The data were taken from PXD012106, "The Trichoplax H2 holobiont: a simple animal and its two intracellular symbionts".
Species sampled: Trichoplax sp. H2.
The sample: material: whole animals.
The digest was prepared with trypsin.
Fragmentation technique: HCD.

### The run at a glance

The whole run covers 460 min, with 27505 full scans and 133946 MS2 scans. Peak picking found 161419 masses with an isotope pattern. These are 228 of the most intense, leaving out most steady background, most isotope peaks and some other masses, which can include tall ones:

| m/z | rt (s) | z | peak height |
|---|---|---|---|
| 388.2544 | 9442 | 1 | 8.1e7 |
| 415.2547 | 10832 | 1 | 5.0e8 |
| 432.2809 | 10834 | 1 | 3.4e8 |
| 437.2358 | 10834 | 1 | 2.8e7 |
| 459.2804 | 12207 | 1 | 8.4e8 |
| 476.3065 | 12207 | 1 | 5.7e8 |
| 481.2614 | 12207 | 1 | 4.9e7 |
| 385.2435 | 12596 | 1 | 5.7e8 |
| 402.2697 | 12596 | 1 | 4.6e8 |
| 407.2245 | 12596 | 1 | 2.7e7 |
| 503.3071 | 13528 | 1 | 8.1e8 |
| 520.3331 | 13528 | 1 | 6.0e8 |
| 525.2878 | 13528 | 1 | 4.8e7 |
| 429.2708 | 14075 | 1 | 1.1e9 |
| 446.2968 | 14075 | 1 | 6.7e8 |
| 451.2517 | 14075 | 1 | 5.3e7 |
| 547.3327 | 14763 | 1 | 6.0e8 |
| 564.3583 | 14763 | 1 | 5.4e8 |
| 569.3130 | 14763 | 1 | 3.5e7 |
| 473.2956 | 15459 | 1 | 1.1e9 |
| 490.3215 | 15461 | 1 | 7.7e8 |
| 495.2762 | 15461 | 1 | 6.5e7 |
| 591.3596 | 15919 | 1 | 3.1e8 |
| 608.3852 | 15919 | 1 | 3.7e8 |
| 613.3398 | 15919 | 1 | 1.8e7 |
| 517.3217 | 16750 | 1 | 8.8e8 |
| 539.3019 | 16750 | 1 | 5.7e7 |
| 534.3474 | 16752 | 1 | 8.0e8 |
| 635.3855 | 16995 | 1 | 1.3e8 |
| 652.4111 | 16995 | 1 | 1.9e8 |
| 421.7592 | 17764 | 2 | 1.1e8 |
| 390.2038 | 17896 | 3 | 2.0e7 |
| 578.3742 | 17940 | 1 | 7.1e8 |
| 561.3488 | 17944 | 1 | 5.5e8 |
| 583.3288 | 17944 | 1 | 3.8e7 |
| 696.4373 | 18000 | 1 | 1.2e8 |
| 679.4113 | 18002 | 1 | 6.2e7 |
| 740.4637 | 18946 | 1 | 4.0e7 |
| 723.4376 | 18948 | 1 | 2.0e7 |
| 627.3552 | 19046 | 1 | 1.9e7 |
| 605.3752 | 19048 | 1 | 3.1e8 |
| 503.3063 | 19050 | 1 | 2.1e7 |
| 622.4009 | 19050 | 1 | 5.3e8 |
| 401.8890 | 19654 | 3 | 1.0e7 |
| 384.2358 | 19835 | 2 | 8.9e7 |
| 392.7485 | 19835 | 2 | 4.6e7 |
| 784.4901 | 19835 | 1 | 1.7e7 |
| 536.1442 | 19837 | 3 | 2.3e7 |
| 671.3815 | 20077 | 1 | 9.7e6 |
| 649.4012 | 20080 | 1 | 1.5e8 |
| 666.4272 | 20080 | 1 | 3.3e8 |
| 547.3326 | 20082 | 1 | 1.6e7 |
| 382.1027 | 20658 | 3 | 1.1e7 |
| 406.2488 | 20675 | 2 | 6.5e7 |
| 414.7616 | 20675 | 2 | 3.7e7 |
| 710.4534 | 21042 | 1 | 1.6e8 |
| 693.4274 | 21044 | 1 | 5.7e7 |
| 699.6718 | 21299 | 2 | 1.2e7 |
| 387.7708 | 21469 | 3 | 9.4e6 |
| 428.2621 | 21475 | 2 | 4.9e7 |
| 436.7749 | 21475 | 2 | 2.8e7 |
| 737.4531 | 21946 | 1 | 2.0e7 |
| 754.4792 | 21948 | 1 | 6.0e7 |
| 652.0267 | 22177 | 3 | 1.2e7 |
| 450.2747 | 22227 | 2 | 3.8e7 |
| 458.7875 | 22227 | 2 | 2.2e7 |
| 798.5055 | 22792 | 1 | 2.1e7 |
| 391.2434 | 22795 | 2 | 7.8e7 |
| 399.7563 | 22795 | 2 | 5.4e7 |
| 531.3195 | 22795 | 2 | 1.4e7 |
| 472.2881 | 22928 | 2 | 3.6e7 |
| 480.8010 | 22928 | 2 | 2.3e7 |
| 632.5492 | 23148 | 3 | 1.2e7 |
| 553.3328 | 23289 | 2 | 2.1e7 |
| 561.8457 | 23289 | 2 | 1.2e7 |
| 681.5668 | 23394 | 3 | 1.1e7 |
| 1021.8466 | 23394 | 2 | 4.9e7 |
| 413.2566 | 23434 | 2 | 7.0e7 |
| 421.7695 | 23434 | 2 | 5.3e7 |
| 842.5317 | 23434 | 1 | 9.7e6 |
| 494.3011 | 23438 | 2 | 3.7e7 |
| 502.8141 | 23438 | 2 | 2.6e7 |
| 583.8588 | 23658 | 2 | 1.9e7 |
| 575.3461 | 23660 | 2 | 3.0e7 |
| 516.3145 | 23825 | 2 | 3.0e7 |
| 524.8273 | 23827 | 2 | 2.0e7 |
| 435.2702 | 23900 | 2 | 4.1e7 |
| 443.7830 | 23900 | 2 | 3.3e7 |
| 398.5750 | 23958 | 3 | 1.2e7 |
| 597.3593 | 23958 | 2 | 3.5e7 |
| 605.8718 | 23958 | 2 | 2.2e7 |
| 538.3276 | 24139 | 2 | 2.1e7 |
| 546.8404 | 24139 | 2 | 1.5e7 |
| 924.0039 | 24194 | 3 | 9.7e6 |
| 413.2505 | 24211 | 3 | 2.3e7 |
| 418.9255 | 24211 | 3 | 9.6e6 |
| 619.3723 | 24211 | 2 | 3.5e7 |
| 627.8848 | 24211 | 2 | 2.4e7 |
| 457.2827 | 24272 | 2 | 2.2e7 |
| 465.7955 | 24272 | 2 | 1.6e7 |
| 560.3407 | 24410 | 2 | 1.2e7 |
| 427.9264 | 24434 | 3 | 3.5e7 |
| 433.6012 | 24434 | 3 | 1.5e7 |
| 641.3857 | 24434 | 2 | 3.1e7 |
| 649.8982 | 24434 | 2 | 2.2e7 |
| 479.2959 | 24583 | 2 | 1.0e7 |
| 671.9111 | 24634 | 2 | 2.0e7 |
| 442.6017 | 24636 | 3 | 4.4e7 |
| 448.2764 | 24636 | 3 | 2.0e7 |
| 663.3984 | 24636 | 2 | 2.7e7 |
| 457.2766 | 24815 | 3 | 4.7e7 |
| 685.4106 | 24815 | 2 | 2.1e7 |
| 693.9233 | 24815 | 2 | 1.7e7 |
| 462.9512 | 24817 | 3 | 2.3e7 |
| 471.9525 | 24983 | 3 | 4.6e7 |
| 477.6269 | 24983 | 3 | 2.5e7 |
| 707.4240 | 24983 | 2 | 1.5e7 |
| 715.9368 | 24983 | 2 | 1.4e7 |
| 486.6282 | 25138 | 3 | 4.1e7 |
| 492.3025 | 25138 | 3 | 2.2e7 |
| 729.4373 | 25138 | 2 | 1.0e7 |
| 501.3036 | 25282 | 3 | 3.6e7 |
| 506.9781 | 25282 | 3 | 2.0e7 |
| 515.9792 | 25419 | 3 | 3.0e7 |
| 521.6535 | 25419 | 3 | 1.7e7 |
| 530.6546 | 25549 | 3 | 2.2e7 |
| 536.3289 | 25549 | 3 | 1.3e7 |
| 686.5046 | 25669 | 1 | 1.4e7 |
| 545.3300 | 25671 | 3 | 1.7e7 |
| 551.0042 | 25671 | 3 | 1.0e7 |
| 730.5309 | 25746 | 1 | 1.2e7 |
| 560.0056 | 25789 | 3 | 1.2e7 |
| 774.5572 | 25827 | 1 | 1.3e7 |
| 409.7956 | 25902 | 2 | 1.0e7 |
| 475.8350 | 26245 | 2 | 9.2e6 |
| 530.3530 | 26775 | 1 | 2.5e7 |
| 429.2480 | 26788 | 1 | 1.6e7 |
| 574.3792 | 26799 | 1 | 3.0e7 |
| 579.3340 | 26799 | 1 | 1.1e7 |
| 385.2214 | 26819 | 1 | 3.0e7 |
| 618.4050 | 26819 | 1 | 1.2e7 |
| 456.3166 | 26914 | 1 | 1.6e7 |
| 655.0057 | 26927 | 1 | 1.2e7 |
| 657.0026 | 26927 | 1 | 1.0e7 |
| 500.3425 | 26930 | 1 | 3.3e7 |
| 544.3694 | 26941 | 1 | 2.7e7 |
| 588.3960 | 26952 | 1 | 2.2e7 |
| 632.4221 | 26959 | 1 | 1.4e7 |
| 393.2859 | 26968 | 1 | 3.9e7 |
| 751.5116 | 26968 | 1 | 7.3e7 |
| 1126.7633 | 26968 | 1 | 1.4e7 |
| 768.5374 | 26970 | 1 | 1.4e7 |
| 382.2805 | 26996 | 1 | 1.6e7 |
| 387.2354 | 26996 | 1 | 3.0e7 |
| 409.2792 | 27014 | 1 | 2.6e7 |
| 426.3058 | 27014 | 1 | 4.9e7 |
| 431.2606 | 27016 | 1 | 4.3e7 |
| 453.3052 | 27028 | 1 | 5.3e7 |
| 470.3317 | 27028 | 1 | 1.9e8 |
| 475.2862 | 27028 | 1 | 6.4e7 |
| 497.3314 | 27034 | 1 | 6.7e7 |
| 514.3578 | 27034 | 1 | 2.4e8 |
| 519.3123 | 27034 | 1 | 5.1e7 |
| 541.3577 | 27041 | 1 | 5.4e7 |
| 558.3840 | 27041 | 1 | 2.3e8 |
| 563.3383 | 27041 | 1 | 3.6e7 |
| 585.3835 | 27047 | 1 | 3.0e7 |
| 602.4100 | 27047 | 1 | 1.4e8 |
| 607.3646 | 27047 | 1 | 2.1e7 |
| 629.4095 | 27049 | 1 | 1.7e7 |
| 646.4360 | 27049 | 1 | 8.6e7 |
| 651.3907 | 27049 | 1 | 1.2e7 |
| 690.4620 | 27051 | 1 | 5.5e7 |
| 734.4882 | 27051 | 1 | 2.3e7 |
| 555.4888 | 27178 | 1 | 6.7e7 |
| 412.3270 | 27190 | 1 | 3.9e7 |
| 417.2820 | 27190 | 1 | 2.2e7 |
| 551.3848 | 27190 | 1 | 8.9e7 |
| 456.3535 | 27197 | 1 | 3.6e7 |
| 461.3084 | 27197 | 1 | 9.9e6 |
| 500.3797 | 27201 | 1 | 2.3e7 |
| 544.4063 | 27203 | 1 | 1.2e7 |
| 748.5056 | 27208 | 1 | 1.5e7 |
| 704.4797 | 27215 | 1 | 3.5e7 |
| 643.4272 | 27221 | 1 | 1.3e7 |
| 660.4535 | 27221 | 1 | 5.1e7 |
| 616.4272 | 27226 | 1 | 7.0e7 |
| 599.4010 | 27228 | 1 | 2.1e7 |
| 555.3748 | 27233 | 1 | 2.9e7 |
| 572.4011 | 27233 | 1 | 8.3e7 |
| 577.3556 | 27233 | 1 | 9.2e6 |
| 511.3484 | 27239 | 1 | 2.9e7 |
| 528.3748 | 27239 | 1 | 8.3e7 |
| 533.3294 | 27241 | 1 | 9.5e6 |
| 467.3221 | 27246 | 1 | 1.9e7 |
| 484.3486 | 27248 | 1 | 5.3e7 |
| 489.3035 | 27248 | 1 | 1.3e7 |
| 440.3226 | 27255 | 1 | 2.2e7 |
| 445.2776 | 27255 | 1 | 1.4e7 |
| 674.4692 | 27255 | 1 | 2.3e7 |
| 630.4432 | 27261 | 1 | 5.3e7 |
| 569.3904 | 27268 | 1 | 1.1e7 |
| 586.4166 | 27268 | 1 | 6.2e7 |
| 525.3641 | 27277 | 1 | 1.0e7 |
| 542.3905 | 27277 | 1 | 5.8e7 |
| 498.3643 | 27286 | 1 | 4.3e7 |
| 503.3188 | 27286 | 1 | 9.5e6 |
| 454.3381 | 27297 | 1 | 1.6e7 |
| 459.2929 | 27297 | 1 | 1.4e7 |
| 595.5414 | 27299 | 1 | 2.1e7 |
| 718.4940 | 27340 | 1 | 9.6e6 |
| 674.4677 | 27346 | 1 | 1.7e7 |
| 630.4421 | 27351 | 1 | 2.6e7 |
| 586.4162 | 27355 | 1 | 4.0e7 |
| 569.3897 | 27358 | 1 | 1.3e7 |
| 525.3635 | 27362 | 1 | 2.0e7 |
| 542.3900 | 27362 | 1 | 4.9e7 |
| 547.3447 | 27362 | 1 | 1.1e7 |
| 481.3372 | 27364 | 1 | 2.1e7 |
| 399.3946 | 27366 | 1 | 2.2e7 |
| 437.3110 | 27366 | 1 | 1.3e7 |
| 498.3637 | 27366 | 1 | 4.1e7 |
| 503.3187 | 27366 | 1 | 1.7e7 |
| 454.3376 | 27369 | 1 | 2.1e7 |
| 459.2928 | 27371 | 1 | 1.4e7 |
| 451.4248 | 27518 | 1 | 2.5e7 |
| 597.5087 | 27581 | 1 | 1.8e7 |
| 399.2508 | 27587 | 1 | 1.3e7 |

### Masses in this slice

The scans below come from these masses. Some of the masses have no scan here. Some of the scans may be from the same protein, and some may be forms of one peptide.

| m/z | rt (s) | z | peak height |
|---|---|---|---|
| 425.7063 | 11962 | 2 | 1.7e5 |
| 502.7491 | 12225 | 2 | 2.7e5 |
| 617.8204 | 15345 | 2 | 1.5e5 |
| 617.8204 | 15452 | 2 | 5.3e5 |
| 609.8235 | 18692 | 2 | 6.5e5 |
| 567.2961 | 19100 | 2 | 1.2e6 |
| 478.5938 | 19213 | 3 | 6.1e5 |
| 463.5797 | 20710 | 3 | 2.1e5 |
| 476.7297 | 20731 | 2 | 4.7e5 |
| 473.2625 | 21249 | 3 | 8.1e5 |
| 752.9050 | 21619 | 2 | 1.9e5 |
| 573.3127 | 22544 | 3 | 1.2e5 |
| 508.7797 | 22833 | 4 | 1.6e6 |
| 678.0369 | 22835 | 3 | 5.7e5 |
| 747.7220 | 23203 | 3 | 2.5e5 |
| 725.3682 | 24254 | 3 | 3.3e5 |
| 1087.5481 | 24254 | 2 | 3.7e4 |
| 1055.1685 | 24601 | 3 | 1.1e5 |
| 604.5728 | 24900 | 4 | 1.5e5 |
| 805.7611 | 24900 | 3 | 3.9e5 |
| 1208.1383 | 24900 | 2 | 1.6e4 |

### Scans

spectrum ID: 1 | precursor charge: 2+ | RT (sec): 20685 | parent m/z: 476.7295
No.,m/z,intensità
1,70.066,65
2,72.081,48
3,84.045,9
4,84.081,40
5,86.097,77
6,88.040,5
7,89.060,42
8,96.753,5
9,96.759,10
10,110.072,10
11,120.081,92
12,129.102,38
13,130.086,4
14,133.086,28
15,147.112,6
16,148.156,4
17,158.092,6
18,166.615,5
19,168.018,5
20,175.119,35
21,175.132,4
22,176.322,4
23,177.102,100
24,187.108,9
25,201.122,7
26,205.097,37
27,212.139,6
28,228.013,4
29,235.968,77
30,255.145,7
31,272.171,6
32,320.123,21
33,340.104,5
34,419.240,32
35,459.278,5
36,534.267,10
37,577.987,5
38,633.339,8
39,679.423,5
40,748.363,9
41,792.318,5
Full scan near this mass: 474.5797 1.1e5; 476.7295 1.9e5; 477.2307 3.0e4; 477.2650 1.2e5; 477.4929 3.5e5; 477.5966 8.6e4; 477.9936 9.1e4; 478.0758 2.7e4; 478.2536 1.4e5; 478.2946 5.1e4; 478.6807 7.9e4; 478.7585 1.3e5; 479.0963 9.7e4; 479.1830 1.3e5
Fragment assignments:
- y1, 175.119
- y2, 272.171
- y3, 419.240
- y4, 534.267
- y5, 633.339
- y6, 748.363
- b2, 205.097
- b3, 320.123
- y1-NH3, 158.092
- y2-NH3, 255.145
- a2, 177.102
- immonium P, 70.066
- immonium V, 72.081
- immonium D, 88.040
- immonium F, 120.081
Candidate: GFDVDFPR (confidence 0.99)
Source protein: glutamine--fructose-6-phosphate transaminase (isomerizing) (TRIADDRAFT_49689, B3RLP7, Trichoplax adhaerens)

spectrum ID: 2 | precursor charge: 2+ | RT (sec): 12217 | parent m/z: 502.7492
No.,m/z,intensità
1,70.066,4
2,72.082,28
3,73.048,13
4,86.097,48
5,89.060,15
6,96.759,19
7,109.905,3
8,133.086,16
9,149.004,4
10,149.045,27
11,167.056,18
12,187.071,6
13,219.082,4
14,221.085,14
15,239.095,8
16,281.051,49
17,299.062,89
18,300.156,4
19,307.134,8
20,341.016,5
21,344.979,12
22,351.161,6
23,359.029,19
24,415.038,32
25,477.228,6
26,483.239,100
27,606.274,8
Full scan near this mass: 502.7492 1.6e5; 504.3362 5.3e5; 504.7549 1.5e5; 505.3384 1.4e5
Fragment assignments:
- y4, 477.228
- y5, 606.274
- b2, 187.071
- b3, 300.156
- immonium V, 72.082
- immonium L/I, 86.097
Candidate: EGIVEDSQK (confidence 0.99)
Source protein: 14-3-3 domain-containing protein (TRIADDRAFT_63361, B3S468, Trichoplax adhaerens)

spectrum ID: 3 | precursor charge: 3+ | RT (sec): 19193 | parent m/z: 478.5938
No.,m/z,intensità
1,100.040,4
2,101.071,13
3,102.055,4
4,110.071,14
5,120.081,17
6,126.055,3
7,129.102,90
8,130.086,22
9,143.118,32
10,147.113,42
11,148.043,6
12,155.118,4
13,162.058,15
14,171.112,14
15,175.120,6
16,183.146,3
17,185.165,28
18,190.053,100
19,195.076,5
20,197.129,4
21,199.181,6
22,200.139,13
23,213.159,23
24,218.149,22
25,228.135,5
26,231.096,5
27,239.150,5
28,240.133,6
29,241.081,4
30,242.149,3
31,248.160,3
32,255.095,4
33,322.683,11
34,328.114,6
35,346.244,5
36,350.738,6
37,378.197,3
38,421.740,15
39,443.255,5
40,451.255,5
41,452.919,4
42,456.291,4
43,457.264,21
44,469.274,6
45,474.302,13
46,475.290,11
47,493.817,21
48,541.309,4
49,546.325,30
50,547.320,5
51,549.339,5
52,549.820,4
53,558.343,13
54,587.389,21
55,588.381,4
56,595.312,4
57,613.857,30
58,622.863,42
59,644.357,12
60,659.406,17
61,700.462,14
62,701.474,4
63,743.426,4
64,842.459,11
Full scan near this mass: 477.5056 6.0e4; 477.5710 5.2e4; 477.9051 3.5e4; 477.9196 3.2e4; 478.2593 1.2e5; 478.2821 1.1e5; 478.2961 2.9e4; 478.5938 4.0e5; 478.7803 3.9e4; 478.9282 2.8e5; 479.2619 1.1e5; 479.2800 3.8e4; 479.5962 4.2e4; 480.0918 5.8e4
Fragment assignments:
- y1, 147.113
- y2, 218.149
- y3, 346.244
- y4, 474.302
- y5, 587.389
- y6, 700.462
- y6(2+), 350.738
- y9(2+), 493.817
- y10(2+), 558.343
- y11(2+), 622.863
- b1, 190.053
- y1-H2O, 129.102
- y1-NH3, 130.086
- y2-H2O, 200.139
- y4-H2O, 456.291
- y10-H2O(2+), 549.339
- y11-H2O(2+), 613.857
- b2-CH4SO, 255.095
- a1, 162.058
- internal IQ, 242.149
- immonium Q, 101.071
- immonium E, 102.055
Candidate: (+42.01)-M(+15.99)EESAKLIQKAK (confidence 0.99)
Source protein: 14-3-3 domain-containing protein (TRIADDRAFT_63361, B3S468, Trichoplax adhaerens)

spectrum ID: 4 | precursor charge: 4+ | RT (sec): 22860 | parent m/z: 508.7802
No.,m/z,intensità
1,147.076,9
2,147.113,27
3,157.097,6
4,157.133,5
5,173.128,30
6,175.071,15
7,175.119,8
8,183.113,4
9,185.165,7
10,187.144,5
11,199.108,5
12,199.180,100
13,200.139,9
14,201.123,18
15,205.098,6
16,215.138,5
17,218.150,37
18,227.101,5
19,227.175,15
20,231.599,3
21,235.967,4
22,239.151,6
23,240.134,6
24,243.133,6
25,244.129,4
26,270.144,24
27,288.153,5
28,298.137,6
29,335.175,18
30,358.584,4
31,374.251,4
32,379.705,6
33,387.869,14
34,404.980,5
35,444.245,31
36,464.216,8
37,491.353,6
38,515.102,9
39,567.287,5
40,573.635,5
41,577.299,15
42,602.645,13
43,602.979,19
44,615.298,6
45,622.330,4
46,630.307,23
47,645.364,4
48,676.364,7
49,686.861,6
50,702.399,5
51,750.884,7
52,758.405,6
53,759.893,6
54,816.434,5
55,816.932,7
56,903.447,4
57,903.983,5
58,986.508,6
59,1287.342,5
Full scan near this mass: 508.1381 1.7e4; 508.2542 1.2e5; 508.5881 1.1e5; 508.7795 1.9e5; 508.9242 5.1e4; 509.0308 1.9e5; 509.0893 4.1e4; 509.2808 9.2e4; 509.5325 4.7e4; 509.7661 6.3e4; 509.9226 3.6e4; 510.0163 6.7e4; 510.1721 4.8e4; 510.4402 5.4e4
Fragment assignments:
- y1, 147.113
- y2, 218.150
- y4, 444.245
- y6, 630.307
- y7, 758.405
- y7(2+), 379.705
- y9, 986.508
- y13(2+), 759.893
- y14(2+), 816.434
- y15(3+), 573.635
- y16(3+), 602.645
- b2, 227.175
- y2-H2O, 200.139
- y2-NH3, 201.123
- y11-H2O(2+), 622.330
- y12-NH3(2+), 686.861
- y13-H2O(2+), 750.884
- a2, 199.180
- internal SS-CO, 147.076
- internal SS, 175.071
- internal EP-CO, 199.108
- internal IE-CO, 215.138
- internal EP, 227.101
- internal IE, 243.133
- internal DK, 244.129
- internal ISS-H2O, 270.144
- internal ISS, 288.153
- internal PEA, 298.137
- y16(3+) isotope, 602.979
- y14(2+) isotope, 816.932
Candidate: IISSIEQKFLDKGEPEAK (confidence 0.99)
Source protein: 14-3-3 domain-containing protein (TRIADDRAFT_63361, B3S468, Trichoplax adhaerens)
Probable second peptide in the scan: TMKDELEVIEGMK (3+), giving y3 335.175, y4 464.216, y5 577.299, y6 676.364

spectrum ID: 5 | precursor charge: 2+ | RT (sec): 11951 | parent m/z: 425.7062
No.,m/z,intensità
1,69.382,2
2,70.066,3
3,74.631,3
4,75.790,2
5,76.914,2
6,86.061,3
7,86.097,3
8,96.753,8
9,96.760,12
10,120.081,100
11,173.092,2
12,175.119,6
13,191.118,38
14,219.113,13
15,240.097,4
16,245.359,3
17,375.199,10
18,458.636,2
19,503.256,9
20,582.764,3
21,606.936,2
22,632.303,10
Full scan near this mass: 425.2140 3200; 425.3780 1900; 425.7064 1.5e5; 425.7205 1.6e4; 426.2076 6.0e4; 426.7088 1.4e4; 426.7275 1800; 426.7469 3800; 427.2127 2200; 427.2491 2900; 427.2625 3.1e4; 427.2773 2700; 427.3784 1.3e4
Fragment assignments:
- y1, 175.119
- y3, 375.199
- y4, 503.256
- y5, 632.303
- b2, 219.113
- a2, 191.118
- immonium F, 120.081
Candidate: FAEQAER (confidence 0.98)
Source protein: 14-3-3 domain-containing protein (TRIADDRAFT_63361, B3S468, Trichoplax adhaerens)

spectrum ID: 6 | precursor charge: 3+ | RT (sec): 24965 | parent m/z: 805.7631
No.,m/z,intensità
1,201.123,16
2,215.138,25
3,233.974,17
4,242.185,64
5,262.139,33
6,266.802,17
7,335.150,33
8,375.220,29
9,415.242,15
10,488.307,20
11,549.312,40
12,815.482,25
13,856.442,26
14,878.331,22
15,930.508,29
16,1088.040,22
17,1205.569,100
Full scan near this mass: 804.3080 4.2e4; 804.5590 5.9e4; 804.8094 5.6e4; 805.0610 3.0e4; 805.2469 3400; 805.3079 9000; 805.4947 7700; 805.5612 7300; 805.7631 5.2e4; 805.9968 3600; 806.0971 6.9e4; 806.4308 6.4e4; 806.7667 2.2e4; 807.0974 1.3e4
Fragment assignments:
- y2, 262.139
- y3, 375.220
- y4, 488.307
- y7, 815.482
- y8, 930.508
- y10, 1205.569
- b2, 242.185
- b9(2+), 549.312
Candidate: LKIEKELQDIC(+57.02)DDVLDLLDK (confidence 0.90)
Source protein: 14-3-3 domain-containing protein (TRIADDRAFT_63361, B3S468, Trichoplax adhaerens)

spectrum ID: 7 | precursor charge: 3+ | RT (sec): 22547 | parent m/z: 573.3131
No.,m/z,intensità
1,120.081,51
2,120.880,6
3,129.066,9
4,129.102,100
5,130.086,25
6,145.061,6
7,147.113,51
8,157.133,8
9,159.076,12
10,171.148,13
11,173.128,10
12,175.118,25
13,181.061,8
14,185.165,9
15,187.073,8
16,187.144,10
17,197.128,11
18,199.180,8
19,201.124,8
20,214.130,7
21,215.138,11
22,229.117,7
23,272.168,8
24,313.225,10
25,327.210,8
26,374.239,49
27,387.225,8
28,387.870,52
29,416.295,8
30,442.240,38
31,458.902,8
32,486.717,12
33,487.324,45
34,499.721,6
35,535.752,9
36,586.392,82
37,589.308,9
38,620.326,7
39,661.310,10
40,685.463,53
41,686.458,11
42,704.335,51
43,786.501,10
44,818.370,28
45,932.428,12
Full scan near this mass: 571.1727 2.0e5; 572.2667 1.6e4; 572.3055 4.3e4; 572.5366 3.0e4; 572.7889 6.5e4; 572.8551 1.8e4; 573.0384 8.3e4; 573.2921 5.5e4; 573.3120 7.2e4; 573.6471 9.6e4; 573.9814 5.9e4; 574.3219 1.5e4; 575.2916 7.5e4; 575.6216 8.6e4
Fragment assignments:
- y1, 147.113
- y4, 374.239
- y5, 487.324
- y6, 586.392
- y7, 685.463
- y8, 786.501
- b2, 214.130
- b3, 327.210
- b4, 442.240
- b5, 589.308
- b6, 704.335
- b7, 818.370
- b8, 932.428
- y1-H2O, 129.102
- y1-NH3, 130.086
- internal TV-CO, 173.128
- internal TV, 201.124
- internal ID, 229.117
- immonium F, 120.081
Candidate: GRIDFDNNTVVLGGIK (confidence 0.99)
Source protein: glutamine--fructose-6-phosphate transaminase (isomerizing) (TRIADDRAFT_49689, B3RLP7, Trichoplax adhaerens)

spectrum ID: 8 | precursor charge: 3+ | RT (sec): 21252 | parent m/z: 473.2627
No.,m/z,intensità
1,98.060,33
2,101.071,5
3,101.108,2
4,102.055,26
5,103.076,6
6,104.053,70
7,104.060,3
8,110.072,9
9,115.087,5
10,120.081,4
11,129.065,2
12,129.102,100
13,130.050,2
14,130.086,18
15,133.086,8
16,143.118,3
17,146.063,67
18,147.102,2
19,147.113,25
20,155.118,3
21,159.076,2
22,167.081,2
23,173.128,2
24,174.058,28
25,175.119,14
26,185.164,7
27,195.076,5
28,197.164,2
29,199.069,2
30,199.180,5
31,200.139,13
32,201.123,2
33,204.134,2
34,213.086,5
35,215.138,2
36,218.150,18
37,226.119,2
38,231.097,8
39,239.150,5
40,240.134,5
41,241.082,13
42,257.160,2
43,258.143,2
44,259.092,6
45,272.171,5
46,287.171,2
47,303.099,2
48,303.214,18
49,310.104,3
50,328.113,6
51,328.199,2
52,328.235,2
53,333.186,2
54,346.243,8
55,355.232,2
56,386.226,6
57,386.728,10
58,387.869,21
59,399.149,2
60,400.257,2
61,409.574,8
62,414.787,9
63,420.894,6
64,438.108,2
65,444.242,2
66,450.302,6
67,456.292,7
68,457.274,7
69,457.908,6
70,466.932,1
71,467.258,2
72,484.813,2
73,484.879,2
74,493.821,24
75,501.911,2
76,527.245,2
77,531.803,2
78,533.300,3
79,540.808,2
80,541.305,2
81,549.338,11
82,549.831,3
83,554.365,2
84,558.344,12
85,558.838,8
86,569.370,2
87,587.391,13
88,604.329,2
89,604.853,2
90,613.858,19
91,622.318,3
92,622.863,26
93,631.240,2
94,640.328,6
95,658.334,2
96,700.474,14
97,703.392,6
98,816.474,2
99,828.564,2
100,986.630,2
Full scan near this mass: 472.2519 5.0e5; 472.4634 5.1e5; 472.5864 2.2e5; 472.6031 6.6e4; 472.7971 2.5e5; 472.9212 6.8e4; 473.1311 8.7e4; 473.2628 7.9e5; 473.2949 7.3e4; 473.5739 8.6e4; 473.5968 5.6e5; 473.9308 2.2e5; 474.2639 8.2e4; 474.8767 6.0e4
Compared with scan 3, this peptide measures about 15.99 Da lighter. Shared peaks include scan 3's y1, y2, y3, y5, y6, y9(2+), y10(2+) and y11(2+). Moved by the same mass: that scan's b1 to 174.058.
Fragment assignments:
- y1, 147.113
- y2, 218.150
- y3, 346.243
- y5, 587.391
- y6, 700.474
- y7, 828.564
- y7(2+), 414.787
- y8(2+), 450.302
- y9, 986.630
- y9(2+), 493.821
- y10(2+), 558.344
- y11(2+), 622.863
- b1, 174.058
- b2, 303.099
- y1-H2O, 129.102
- y1-NH3, 130.086
- y2-H2O, 200.139
- y2-NH3, 201.123
- y3-H2O, 328.235
- y4-H2O, 456.292
- y4-NH3, 457.274
- y9-H2O(2+), 484.813
- y10-H2O(2+), 549.338
- y10-NH3(2+), 549.831
- y11-H2O(2+), 613.858
- a1, 146.063
- parent-H2O(3+), 467.258
- internal SA, 159.076
- internal EE-CO, 231.097
- internal EE-H2O, 241.082
- internal QK, 257.160
- internal EE, 259.092
- internal SAK, 287.171
- internal QKA, 328.199
- internal LIQ, 355.232
- internal SAKL, 400.257
- immonium Q, 101.071
- immonium K, 101.108
- immonium E, 102.055
- immonium M, 104.053
Candidate: (+42.01)-MEESAKLIQKAK (confidence 0.99)
Source protein: 14-3-3 domain-containing protein (TRIADDRAFT_63361, B3S468, Trichoplax adhaerens)

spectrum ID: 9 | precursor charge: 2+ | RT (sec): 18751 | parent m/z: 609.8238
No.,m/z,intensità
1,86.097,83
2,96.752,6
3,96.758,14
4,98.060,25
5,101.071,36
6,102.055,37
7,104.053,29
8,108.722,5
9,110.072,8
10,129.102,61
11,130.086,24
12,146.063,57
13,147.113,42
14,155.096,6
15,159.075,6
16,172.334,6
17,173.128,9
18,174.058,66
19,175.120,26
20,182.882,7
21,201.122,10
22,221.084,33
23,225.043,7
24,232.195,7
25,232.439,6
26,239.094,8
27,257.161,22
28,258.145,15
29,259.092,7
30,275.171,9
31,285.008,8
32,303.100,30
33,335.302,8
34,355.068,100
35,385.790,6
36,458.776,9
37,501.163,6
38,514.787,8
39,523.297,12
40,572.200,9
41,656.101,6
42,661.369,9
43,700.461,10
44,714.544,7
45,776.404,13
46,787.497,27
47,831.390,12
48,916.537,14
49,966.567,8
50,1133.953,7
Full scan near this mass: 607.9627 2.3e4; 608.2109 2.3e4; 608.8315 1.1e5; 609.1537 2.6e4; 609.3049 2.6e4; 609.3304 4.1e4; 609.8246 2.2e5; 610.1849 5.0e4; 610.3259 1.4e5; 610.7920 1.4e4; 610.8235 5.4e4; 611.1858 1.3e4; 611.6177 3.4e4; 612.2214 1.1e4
Relative to scan 8, this peptide measures about 199.13 Da lighter. Recurring here: that scan's b1, b2 and y1. Moved by the same mass, divided by the ion's charge: scan 8's y9 to 787.497 (y7 here), y10(2+) to 458.776 (y8(2+) here), y11(2+) to 523.297 (y9(2+) here).
Fragment assignments:
- y1, 147.113
- y2, 275.171
- y7, 787.497
- y8, 916.537
- y8(2+), 458.776
- y9(2+), 523.297
- b1, 174.058
- b2, 303.100
- b7, 831.390
- y1-H2O, 129.102
- y1-NH3, 130.086
- y2-H2O, 257.161
- y2-NH3, 258.145
- y9-NH3(2+), 514.787
- b4-H2O, 501.163
- b5-H2O, 572.200
- a1, 146.063
- internal SA, 159.075
- internal EE, 259.092
- immonium L/I, 86.097
- immonium Q, 101.071
- immonium E, 102.055
- immonium M, 104.053
Candidate: (+42.01)-MEESAKLIQK (confidence 0.99)
Source protein: 14-3-3 domain-containing protein (TRIADDRAFT_63361, B3S468, Trichoplax adhaerens)

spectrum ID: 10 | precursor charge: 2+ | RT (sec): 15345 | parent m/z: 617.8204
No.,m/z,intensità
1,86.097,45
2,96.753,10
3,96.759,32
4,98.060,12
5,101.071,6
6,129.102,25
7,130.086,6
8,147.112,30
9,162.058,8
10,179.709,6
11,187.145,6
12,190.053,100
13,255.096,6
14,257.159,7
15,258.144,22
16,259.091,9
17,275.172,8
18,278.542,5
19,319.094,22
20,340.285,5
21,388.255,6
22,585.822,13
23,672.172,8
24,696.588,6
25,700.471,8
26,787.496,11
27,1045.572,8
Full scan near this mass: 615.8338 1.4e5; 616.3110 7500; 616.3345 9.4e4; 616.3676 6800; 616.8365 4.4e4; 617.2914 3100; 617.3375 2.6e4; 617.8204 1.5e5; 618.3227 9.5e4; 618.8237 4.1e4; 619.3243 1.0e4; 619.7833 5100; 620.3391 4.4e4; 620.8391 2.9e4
Relative to scan 9, the neutral mass is about 15.99 Da heavier. Shared peaks include scan 9's y1, y2 and y7. Shifted by that mass: that scan's b1 to 190.053, b2 to 319.094.
Fragment assignments:
- y1, 147.112
- y2, 275.172
- y3, 388.255
- y6, 700.471
- y7, 787.496
- y9, 1045.572
- b1, 190.053
- b2, 319.094
- y1-H2O, 129.102
- y1-NH3, 130.086
- y2-H2O, 257.159
- y2-NH3, 258.144
- b2-CH4SO, 255.096
- a1, 162.058
- parent-CH4SO(2+), 585.822
- internal EE, 259.091
- immonium L/I, 86.097
- immonium Q, 101.071
Candidate: (+42.01)-M(+15.99)EESAKLIQK (confidence 0.99)
Source protein: 14-3-3 domain-containing protein (TRIADDRAFT_63361, B3S468, Trichoplax adhaerens)

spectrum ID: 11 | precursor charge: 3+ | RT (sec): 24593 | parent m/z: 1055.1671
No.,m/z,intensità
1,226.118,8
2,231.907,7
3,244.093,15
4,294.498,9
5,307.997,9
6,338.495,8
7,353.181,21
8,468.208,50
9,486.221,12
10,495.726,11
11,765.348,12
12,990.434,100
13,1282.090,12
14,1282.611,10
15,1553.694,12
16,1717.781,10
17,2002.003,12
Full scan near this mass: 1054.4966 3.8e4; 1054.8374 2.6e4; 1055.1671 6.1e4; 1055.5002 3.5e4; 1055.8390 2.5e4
Fragment assignments:
- y9, 990.434
- y9(2+), 495.726
- y22(2+), 1282.090
- b4, 486.221
- b3-H2O, 353.181
- b4-H2O, 468.208
- internal PQ, 226.118
- internal QD, 244.093
Candidate: ELQDIC(+57.02)DDVLDLLDKC(+57.02)LIPQATDDESK at M+2 (confidence 0.60)
Source protein: 14-3-3 domain-containing protein (TRIADDRAFT_63361, B3S468, Trichoplax adhaerens), if the peptide is right

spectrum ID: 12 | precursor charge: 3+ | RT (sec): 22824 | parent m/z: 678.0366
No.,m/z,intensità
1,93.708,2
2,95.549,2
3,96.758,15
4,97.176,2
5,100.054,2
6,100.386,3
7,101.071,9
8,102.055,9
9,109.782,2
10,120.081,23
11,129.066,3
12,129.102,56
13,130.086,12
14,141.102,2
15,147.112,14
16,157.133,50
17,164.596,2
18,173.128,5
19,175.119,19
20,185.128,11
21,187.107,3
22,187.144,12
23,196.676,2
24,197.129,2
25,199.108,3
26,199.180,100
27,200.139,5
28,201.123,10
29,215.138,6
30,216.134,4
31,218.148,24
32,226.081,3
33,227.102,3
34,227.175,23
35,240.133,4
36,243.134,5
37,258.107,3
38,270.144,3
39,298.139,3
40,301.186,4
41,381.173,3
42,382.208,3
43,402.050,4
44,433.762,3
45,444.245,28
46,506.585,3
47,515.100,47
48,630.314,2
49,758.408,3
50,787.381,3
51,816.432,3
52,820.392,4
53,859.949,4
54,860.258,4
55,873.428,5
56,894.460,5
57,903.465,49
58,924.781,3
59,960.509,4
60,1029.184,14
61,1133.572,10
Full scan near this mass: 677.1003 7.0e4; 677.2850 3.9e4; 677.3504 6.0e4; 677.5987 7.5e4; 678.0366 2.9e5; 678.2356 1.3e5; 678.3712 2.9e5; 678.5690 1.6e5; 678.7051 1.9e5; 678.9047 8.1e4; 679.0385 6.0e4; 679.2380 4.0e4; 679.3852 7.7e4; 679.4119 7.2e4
The same neutral mass as scan 4, at another charge. The peaks in common include scan 4's b2, y1, y2, y4, y6, y7 and y14(2+).
Fragment assignments:
- y1, 147.112
- y2, 218.148
- y4, 444.245
- y6, 630.314
- y7, 758.408
- y8, 873.428
- y10, 1133.572
- y14(2+), 816.432
- y15(2+), 859.949
- y16(2+), 903.465
- b2, 227.175
- y1-H2O, 129.102
- y1-NH3, 130.086
- y2-H2O, 200.139
- y2-NH3, 201.123
- y16-H2O(2+), 894.460
- a2, 199.180
- internal EP-CO, 199.108
- internal IE-CO, 215.138
- internal EP, 227.102
- internal IE, 243.134
- internal EQ, 258.107
- internal PEA, 298.139
- immonium Q, 101.071
- immonium E, 102.055
- immonium F, 120.081
Candidate: IISSIEQKFLDKGEPEAK (confidence 0.99)
Source protein: 14-3-3 domain-containing protein (TRIADDRAFT_63361, B3S468, Trichoplax adhaerens)

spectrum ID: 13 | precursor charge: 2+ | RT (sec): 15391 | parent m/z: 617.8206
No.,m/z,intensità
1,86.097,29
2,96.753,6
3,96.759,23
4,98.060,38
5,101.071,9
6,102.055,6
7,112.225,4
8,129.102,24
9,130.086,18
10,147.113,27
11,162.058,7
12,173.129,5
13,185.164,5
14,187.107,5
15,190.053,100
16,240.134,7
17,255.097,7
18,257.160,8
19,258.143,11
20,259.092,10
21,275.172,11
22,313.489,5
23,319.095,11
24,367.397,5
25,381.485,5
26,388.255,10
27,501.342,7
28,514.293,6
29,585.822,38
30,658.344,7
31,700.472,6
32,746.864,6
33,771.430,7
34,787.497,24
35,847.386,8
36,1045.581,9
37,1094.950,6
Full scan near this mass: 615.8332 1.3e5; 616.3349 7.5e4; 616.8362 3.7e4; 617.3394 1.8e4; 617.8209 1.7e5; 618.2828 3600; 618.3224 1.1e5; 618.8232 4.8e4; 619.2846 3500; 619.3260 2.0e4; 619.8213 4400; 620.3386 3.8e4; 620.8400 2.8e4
Same precursor as scan 10. Recurring here: scan 10's b1, b2, y1, y2, y3, y6, y7 and y9.
Fragment assignments:
- y1, 147.113
- y2, 275.172
- y3, 388.255
- y4, 501.342
- y6, 700.472
- y7, 787.497
- y9, 1045.581
- b1, 190.053
- b2, 319.095
- b7, 847.386
- y1-H2O, 129.102
- y1-NH3, 130.086
- y2-H2O, 257.160
- y2-NH3, 258.143
- y9-H2O(2+), 514.293
- b2-CH4SO, 255.097
- a1, 162.058
- parent-CH4SO(2+), 585.822
- internal EE, 259.092
- immonium L/I, 86.097
- immonium Q, 101.071
- immonium E, 102.055
Candidate: (+42.01)-M(+15.99)EESAKLIQK (confidence 0.99)
Source protein: 14-3-3 domain-containing protein (TRIADDRAFT_63361, B3S468, Trichoplax adhaerens)

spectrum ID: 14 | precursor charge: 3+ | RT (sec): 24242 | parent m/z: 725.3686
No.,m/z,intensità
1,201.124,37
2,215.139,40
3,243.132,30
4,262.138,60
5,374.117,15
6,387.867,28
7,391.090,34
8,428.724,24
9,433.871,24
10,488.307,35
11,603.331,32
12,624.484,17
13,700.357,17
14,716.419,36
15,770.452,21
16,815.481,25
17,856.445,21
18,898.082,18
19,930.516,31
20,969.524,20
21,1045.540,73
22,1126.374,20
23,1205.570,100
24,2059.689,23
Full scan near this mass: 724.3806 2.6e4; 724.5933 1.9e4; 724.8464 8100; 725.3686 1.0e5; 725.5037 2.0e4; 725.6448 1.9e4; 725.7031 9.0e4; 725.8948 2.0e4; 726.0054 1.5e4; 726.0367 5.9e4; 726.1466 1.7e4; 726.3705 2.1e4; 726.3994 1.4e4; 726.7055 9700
Compared with scan 6, this peptide measures about 241.18 Da lighter. Recurring here: scan 6's y2, y4, y7, y8 and y10. Moved by the same mass, divided by the ion's charge: that scan's b9(2+) to 428.724 (b7(2+) here).
Fragment assignments:
- y2, 262.138
- y4, 488.307
- y5, 603.331
- y6, 716.419
- y7, 815.481
- y8, 930.516
- y9, 1045.540
- y10, 1205.570
- b2, 243.132
- b7, 856.445
- b7(2+), 428.724
- b8, 969.524
- a2, 215.139
- internal C(+57.02)DD, 391.090
Candidate: IEKELQDIC(+57.02)DDVLDLLDK (confidence 0.99)
Source protein: 14-3-3 domain-containing protein (TRIADDRAFT_63361, B3S468, Trichoplax adhaerens)

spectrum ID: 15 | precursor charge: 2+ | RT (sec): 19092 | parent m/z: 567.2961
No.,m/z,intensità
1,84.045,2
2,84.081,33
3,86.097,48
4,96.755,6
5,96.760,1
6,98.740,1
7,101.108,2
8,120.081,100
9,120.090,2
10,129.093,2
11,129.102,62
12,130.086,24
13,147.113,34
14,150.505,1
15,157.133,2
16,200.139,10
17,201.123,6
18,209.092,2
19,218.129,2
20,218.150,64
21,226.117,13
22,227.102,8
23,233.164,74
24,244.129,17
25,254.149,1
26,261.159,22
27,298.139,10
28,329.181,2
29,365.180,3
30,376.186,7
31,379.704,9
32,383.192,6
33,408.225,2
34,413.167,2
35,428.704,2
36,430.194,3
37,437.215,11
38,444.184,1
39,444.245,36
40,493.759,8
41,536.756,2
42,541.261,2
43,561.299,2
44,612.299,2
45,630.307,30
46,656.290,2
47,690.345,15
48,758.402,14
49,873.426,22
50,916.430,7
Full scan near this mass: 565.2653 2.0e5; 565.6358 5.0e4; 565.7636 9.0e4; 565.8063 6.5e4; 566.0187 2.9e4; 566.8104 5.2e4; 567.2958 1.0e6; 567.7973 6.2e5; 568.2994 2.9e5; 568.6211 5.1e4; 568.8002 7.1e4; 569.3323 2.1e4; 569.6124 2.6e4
Against scan 12, the neutral mass is about 898.51 Da lighter. Recurring here: scan 12's y1, y2, y4, y6, y7 and y8.
Fragment assignments:
- y1, 147.113
- y2, 218.150
- y4, 444.245
- y6, 630.307
- y7, 758.402
- y7(2+), 379.704
- y8, 873.426
- y8(2+), 437.215
- y9(2+), 493.759
- b2, 261.159
- b3, 376.186
- b5, 561.299
- b6, 690.345
- b8, 916.430
- y1-H2O, 129.102
- y1-NH3, 130.086
- y2-H2O, 200.139
- y2-NH3, 201.123
- y3-H2O, 329.181
- y6-H2O, 612.299
- y8-NH3(2+), 428.704
- a2, 233.164
- internal EP-H2O, 209.092
- internal EP, 227.102
- internal DK, 244.129
- internal PEA, 298.139
- internal GEPE, 413.167
- internal DKGE, 430.194
- immonium E-H2O, 84.045
- immonium K-NH3, 84.081
- immonium L/I, 86.097
- immonium K, 101.108
- immonium F, 120.081
Candidate: FLDKGEPEAK (confidence 0.99)
Source protein: 14-3-3 domain-containing protein (TRIADDRAFT_63361, B3S468, Trichoplax adhaerens)

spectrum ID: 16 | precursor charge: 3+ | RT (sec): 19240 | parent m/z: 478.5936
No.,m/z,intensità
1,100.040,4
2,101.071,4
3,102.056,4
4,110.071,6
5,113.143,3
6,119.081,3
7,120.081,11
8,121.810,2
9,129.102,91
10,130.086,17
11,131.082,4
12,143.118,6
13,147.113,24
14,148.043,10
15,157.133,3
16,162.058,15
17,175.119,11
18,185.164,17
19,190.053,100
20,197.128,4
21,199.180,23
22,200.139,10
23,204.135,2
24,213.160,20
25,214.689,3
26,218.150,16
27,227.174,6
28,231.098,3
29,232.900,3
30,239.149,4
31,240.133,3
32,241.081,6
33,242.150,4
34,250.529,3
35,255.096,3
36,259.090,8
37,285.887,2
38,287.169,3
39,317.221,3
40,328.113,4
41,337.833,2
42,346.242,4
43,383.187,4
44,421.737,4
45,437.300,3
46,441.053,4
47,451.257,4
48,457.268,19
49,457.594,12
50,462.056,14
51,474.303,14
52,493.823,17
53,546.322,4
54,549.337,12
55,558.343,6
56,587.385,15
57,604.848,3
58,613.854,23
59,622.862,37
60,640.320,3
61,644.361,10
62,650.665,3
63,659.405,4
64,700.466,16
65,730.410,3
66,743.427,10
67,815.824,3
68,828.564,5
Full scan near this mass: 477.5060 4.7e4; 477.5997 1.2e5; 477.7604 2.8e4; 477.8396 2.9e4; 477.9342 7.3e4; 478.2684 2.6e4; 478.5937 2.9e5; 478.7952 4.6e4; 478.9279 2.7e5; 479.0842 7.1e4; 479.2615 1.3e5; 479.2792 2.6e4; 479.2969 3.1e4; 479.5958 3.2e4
The same precursor as scan 3. Shared peaks include that scan's y2, y3, y4, y5, y6, y9(2+), y10(2+) and y11(2+).
Fragment assignments:
- y1, 147.113
- y2, 218.150
- y3, 346.242
- y4, 474.303
- y5, 587.385
- y6, 700.466
- y7, 828.564
- y9(2+), 493.823
- y10(2+), 558.343
- y11(2+), 622.862
- b1, 190.053
- y1-H2O, 129.102
- y1-NH3, 130.086
- y2-H2O, 200.139
- y10-H2O(2+), 549.337
- y11-H2O(2+), 613.854
- b2-CH4SO, 255.096
- a1, 162.058
- internal LI-CO, 199.180
- internal LI, 227.174
- internal EE-CO, 231.098
- internal EE-H2O, 241.081
- internal IQ, 242.150
- internal EE, 259.090
- internal SAK, 287.169
- immonium Q, 101.071
- immonium E, 102.056
Candidate: (+42.01)-M(+15.99)EESAKLIQKAK (confidence 0.99)
Source protein: 14-3-3 domain-containing protein (TRIADDRAFT_63361, B3S468, Trichoplax adhaerens)

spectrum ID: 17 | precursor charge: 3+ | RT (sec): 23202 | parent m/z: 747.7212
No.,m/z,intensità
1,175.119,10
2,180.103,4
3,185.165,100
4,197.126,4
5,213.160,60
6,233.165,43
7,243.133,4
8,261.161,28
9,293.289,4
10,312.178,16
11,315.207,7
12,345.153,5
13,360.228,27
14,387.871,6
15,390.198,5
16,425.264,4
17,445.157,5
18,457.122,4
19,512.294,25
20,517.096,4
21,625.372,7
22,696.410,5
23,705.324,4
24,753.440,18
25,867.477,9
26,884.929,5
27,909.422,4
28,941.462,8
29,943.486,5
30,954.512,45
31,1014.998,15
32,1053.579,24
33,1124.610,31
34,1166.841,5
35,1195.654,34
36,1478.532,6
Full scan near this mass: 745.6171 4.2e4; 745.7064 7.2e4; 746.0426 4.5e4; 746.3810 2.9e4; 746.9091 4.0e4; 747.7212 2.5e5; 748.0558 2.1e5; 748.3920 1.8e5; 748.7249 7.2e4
Fragment assignments:
- y1, 175.119
- y2, 312.178
- y3, 425.264
- y4, 512.294
- y5, 625.372
- y6, 696.410
- y7, 753.440
- y8, 867.477
- y9, 954.512
- y10, 1053.579
- y11, 1124.610
- y12, 1195.654
- y17(2+), 884.929
- y18(2+), 941.462
- y19(2+), 1014.998
- b2, 213.160
- b3, 360.228
- a2, 185.165
- internal IF-CO, 233.165
- internal LE, 243.133
- internal IF, 261.161
- internal DDDV, 445.157
Candidate: VIFLEDDDVAAVSNGALSIHR (confidence 0.99)
Source protein: glutamine--fructose-6-phosphate transaminase (isomerizing) (TRIADDRAFT_49689, B3RLP7, Trichoplax adhaerens)

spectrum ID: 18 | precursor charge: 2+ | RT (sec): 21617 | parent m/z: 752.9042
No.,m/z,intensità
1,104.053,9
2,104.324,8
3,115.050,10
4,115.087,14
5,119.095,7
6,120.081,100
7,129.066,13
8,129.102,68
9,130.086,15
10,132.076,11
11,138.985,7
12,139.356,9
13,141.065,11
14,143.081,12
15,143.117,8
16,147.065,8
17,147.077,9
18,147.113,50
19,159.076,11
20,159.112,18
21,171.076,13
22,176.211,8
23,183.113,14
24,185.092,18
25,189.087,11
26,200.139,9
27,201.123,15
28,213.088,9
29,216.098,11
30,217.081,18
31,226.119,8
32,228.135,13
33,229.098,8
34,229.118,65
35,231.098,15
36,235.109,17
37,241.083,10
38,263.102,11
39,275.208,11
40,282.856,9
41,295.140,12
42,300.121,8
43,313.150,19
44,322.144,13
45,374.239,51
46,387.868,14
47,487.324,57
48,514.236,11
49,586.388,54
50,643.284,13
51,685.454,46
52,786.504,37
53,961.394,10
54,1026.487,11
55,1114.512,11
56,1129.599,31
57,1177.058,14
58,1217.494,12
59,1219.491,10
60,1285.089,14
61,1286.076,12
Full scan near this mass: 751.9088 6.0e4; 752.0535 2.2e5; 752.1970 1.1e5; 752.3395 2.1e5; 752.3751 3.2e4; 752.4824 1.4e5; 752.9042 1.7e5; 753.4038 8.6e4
Relative to scan 7, the neutral mass is about 213.12 Da lighter. The peaks in common include that scan's y1, y4, y5, y6, y7 and y8. Shifted by that mass: that scan's b4 to 229.118 (b2 here).
Fragment assignments:
- y1, 147.113
- y4, 374.239
- y5, 487.324
- y6, 586.388
- y7, 685.454
- y8, 786.504
- y11, 1129.599
- b2, 229.118
- y1-H2O, 129.102
- y1-NH3, 130.086
- a2, 201.123
- internal GG, 115.050
- internal NT, 216.098
- internal LGG, 228.135
- internal DF-CO, 235.109
- internal DF, 263.102
- immonium F, 120.081
Candidate: IDFDNNTVVLGGIK (confidence 0.99)
Source protein: glutamine--fructose-6-phosphate transaminase (isomerizing) (TRIADDRAFT_49689, B3RLP7, Trichoplax adhaerens)

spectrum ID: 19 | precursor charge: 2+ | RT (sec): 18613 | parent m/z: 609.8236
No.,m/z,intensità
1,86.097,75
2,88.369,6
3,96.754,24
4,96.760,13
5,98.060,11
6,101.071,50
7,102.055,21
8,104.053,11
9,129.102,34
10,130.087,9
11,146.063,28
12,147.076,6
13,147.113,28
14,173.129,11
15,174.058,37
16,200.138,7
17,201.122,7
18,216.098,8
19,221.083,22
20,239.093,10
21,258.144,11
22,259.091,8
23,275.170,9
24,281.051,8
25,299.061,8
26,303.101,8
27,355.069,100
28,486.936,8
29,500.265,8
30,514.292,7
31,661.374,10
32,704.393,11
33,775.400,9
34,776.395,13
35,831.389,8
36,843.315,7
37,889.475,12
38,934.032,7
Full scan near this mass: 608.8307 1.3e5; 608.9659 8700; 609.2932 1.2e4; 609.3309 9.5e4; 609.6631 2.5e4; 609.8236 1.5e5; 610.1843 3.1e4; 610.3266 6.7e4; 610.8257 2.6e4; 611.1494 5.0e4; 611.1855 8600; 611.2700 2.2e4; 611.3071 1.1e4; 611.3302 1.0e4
The same precursor as scan 9, but 2 min earlier. Shared peaks include that scan's b1, b2, b7, y1 and y2.
Fragment assignments:
- y1, 147.113
- y2, 275.170
- b1, 174.058
- b2, 303.101
- b7, 831.389
- y1-H2O, 129.102
- y1-NH3, 130.087
- y2-NH3, 258.144
- y9-H2O(2+), 514.292
- a1, 146.063
- immonium L/I, 86.097
- immonium Q, 101.071
- immonium E, 102.055
- immonium M, 104.053
Candidate: (+42.01)-MEESAKLIQK (confidence 0.99)
Source protein: 14-3-3 domain-containing protein (TRIADDRAFT_63361, B3S468, Trichoplax adhaerens)

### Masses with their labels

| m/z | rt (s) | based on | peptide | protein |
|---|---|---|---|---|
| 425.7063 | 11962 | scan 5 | FAEQAER | 14-3-3 domain-containing protein (B3S468) |
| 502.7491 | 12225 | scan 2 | EGIVEDSQK | 14-3-3 domain-containing protein (B3S468) |
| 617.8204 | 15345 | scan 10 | (+42.01)-M(+15.99)EESAKLIQK | 14-3-3 domain-containing protein (B3S468) |
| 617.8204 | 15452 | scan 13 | (+42.01)-M(+15.99)EESAKLIQK | 14-3-3 domain-containing protein (B3S468) |
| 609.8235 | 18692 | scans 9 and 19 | (+42.01)-MEESAKLIQK | 14-3-3 domain-containing protein (B3S468) |
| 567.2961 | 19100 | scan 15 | FLDKGEPEAK | 14-3-3 domain-containing protein (B3S468) |
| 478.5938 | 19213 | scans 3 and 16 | (+42.01)-M(+15.99)EESAKLIQKAK | 14-3-3 domain-containing protein (B3S468) |
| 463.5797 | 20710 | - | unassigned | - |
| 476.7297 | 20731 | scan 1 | GFDVDFPR | glutamine--fructose-6-phosphate transaminase (isomerizing) (B3RLP7) |
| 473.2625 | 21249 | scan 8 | (+42.01)-MEESAKLIQKAK | 14-3-3 domain-containing protein (B3S468) |
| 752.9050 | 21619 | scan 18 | IDFDNNTVVLGGIK | glutamine--fructose-6-phosphate transaminase (isomerizing) (B3RLP7) |
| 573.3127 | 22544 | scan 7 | GRIDFDNNTVVLGGIK | glutamine--fructose-6-phosphate transaminase (isomerizing) (B3RLP7) |
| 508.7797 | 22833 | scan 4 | IISSIEQKFLDKGEPEAK | 14-3-3 domain-containing protein (B3S468) |
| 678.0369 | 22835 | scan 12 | IISSIEQKFLDKGEPEAK | 14-3-3 domain-containing protein (B3S468) |
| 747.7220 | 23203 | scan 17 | VIFLEDDDVAAVSNGALSIHR | glutamine--fructose-6-phosphate transaminase (isomerizing) (B3RLP7) |
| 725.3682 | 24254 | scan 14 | IEKELQDIC(+57.02)DDVLDLLDK | 14-3-3 domain-containing protein (B3S468) |
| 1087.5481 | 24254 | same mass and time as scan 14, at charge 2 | IEKELQDIC(+57.02)DDVLDLLDK | 14-3-3 domain-containing protein (B3S468) |
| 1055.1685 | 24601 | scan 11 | ELQDIC(+57.02)DDVLDLLDKC(+57.02)LIPQATDDESK at M+2 (uncertain) | 14-3-3 domain-containing protein (B3S468), if the peptide is right |
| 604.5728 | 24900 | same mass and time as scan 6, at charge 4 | LKIEKELQDIC(+57.02)DDVLDLLDK | 14-3-3 domain-containing protein (B3S468) |
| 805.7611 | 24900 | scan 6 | LKIEKELQDIC(+57.02)DDVLDLLDK | 14-3-3 domain-containing protein (B3S468) |
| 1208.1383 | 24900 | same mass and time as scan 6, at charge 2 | LKIEKELQDIC(+57.02)DDVLDLLDK | 14-3-3 domain-containing protein (B3S468) |

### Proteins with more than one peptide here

- Scans 1, 7, 17 and 18: 4 peptides of glutamine--fructose-6-phosphate transaminase (isomerizing) (TRIADDRAFT_49689, B3RLP7, Trichoplax adhaerens). These scans cover residues 268-288, 337-352 and 660-667 of its 676 residues.
- Scans 2, 3, 4, 5, 6, 8, 9, 10, 12, 13, 14, 15, 16 and 19: 8 peptides of 14-3-3 domain-containing protein (TRIADDRAFT_63361, B3S468, Trichoplax adhaerens). These scans cover residues 1-19, 62-79, 88-107 and 143-151 of its 246 residues. Scan 11 may belong here too.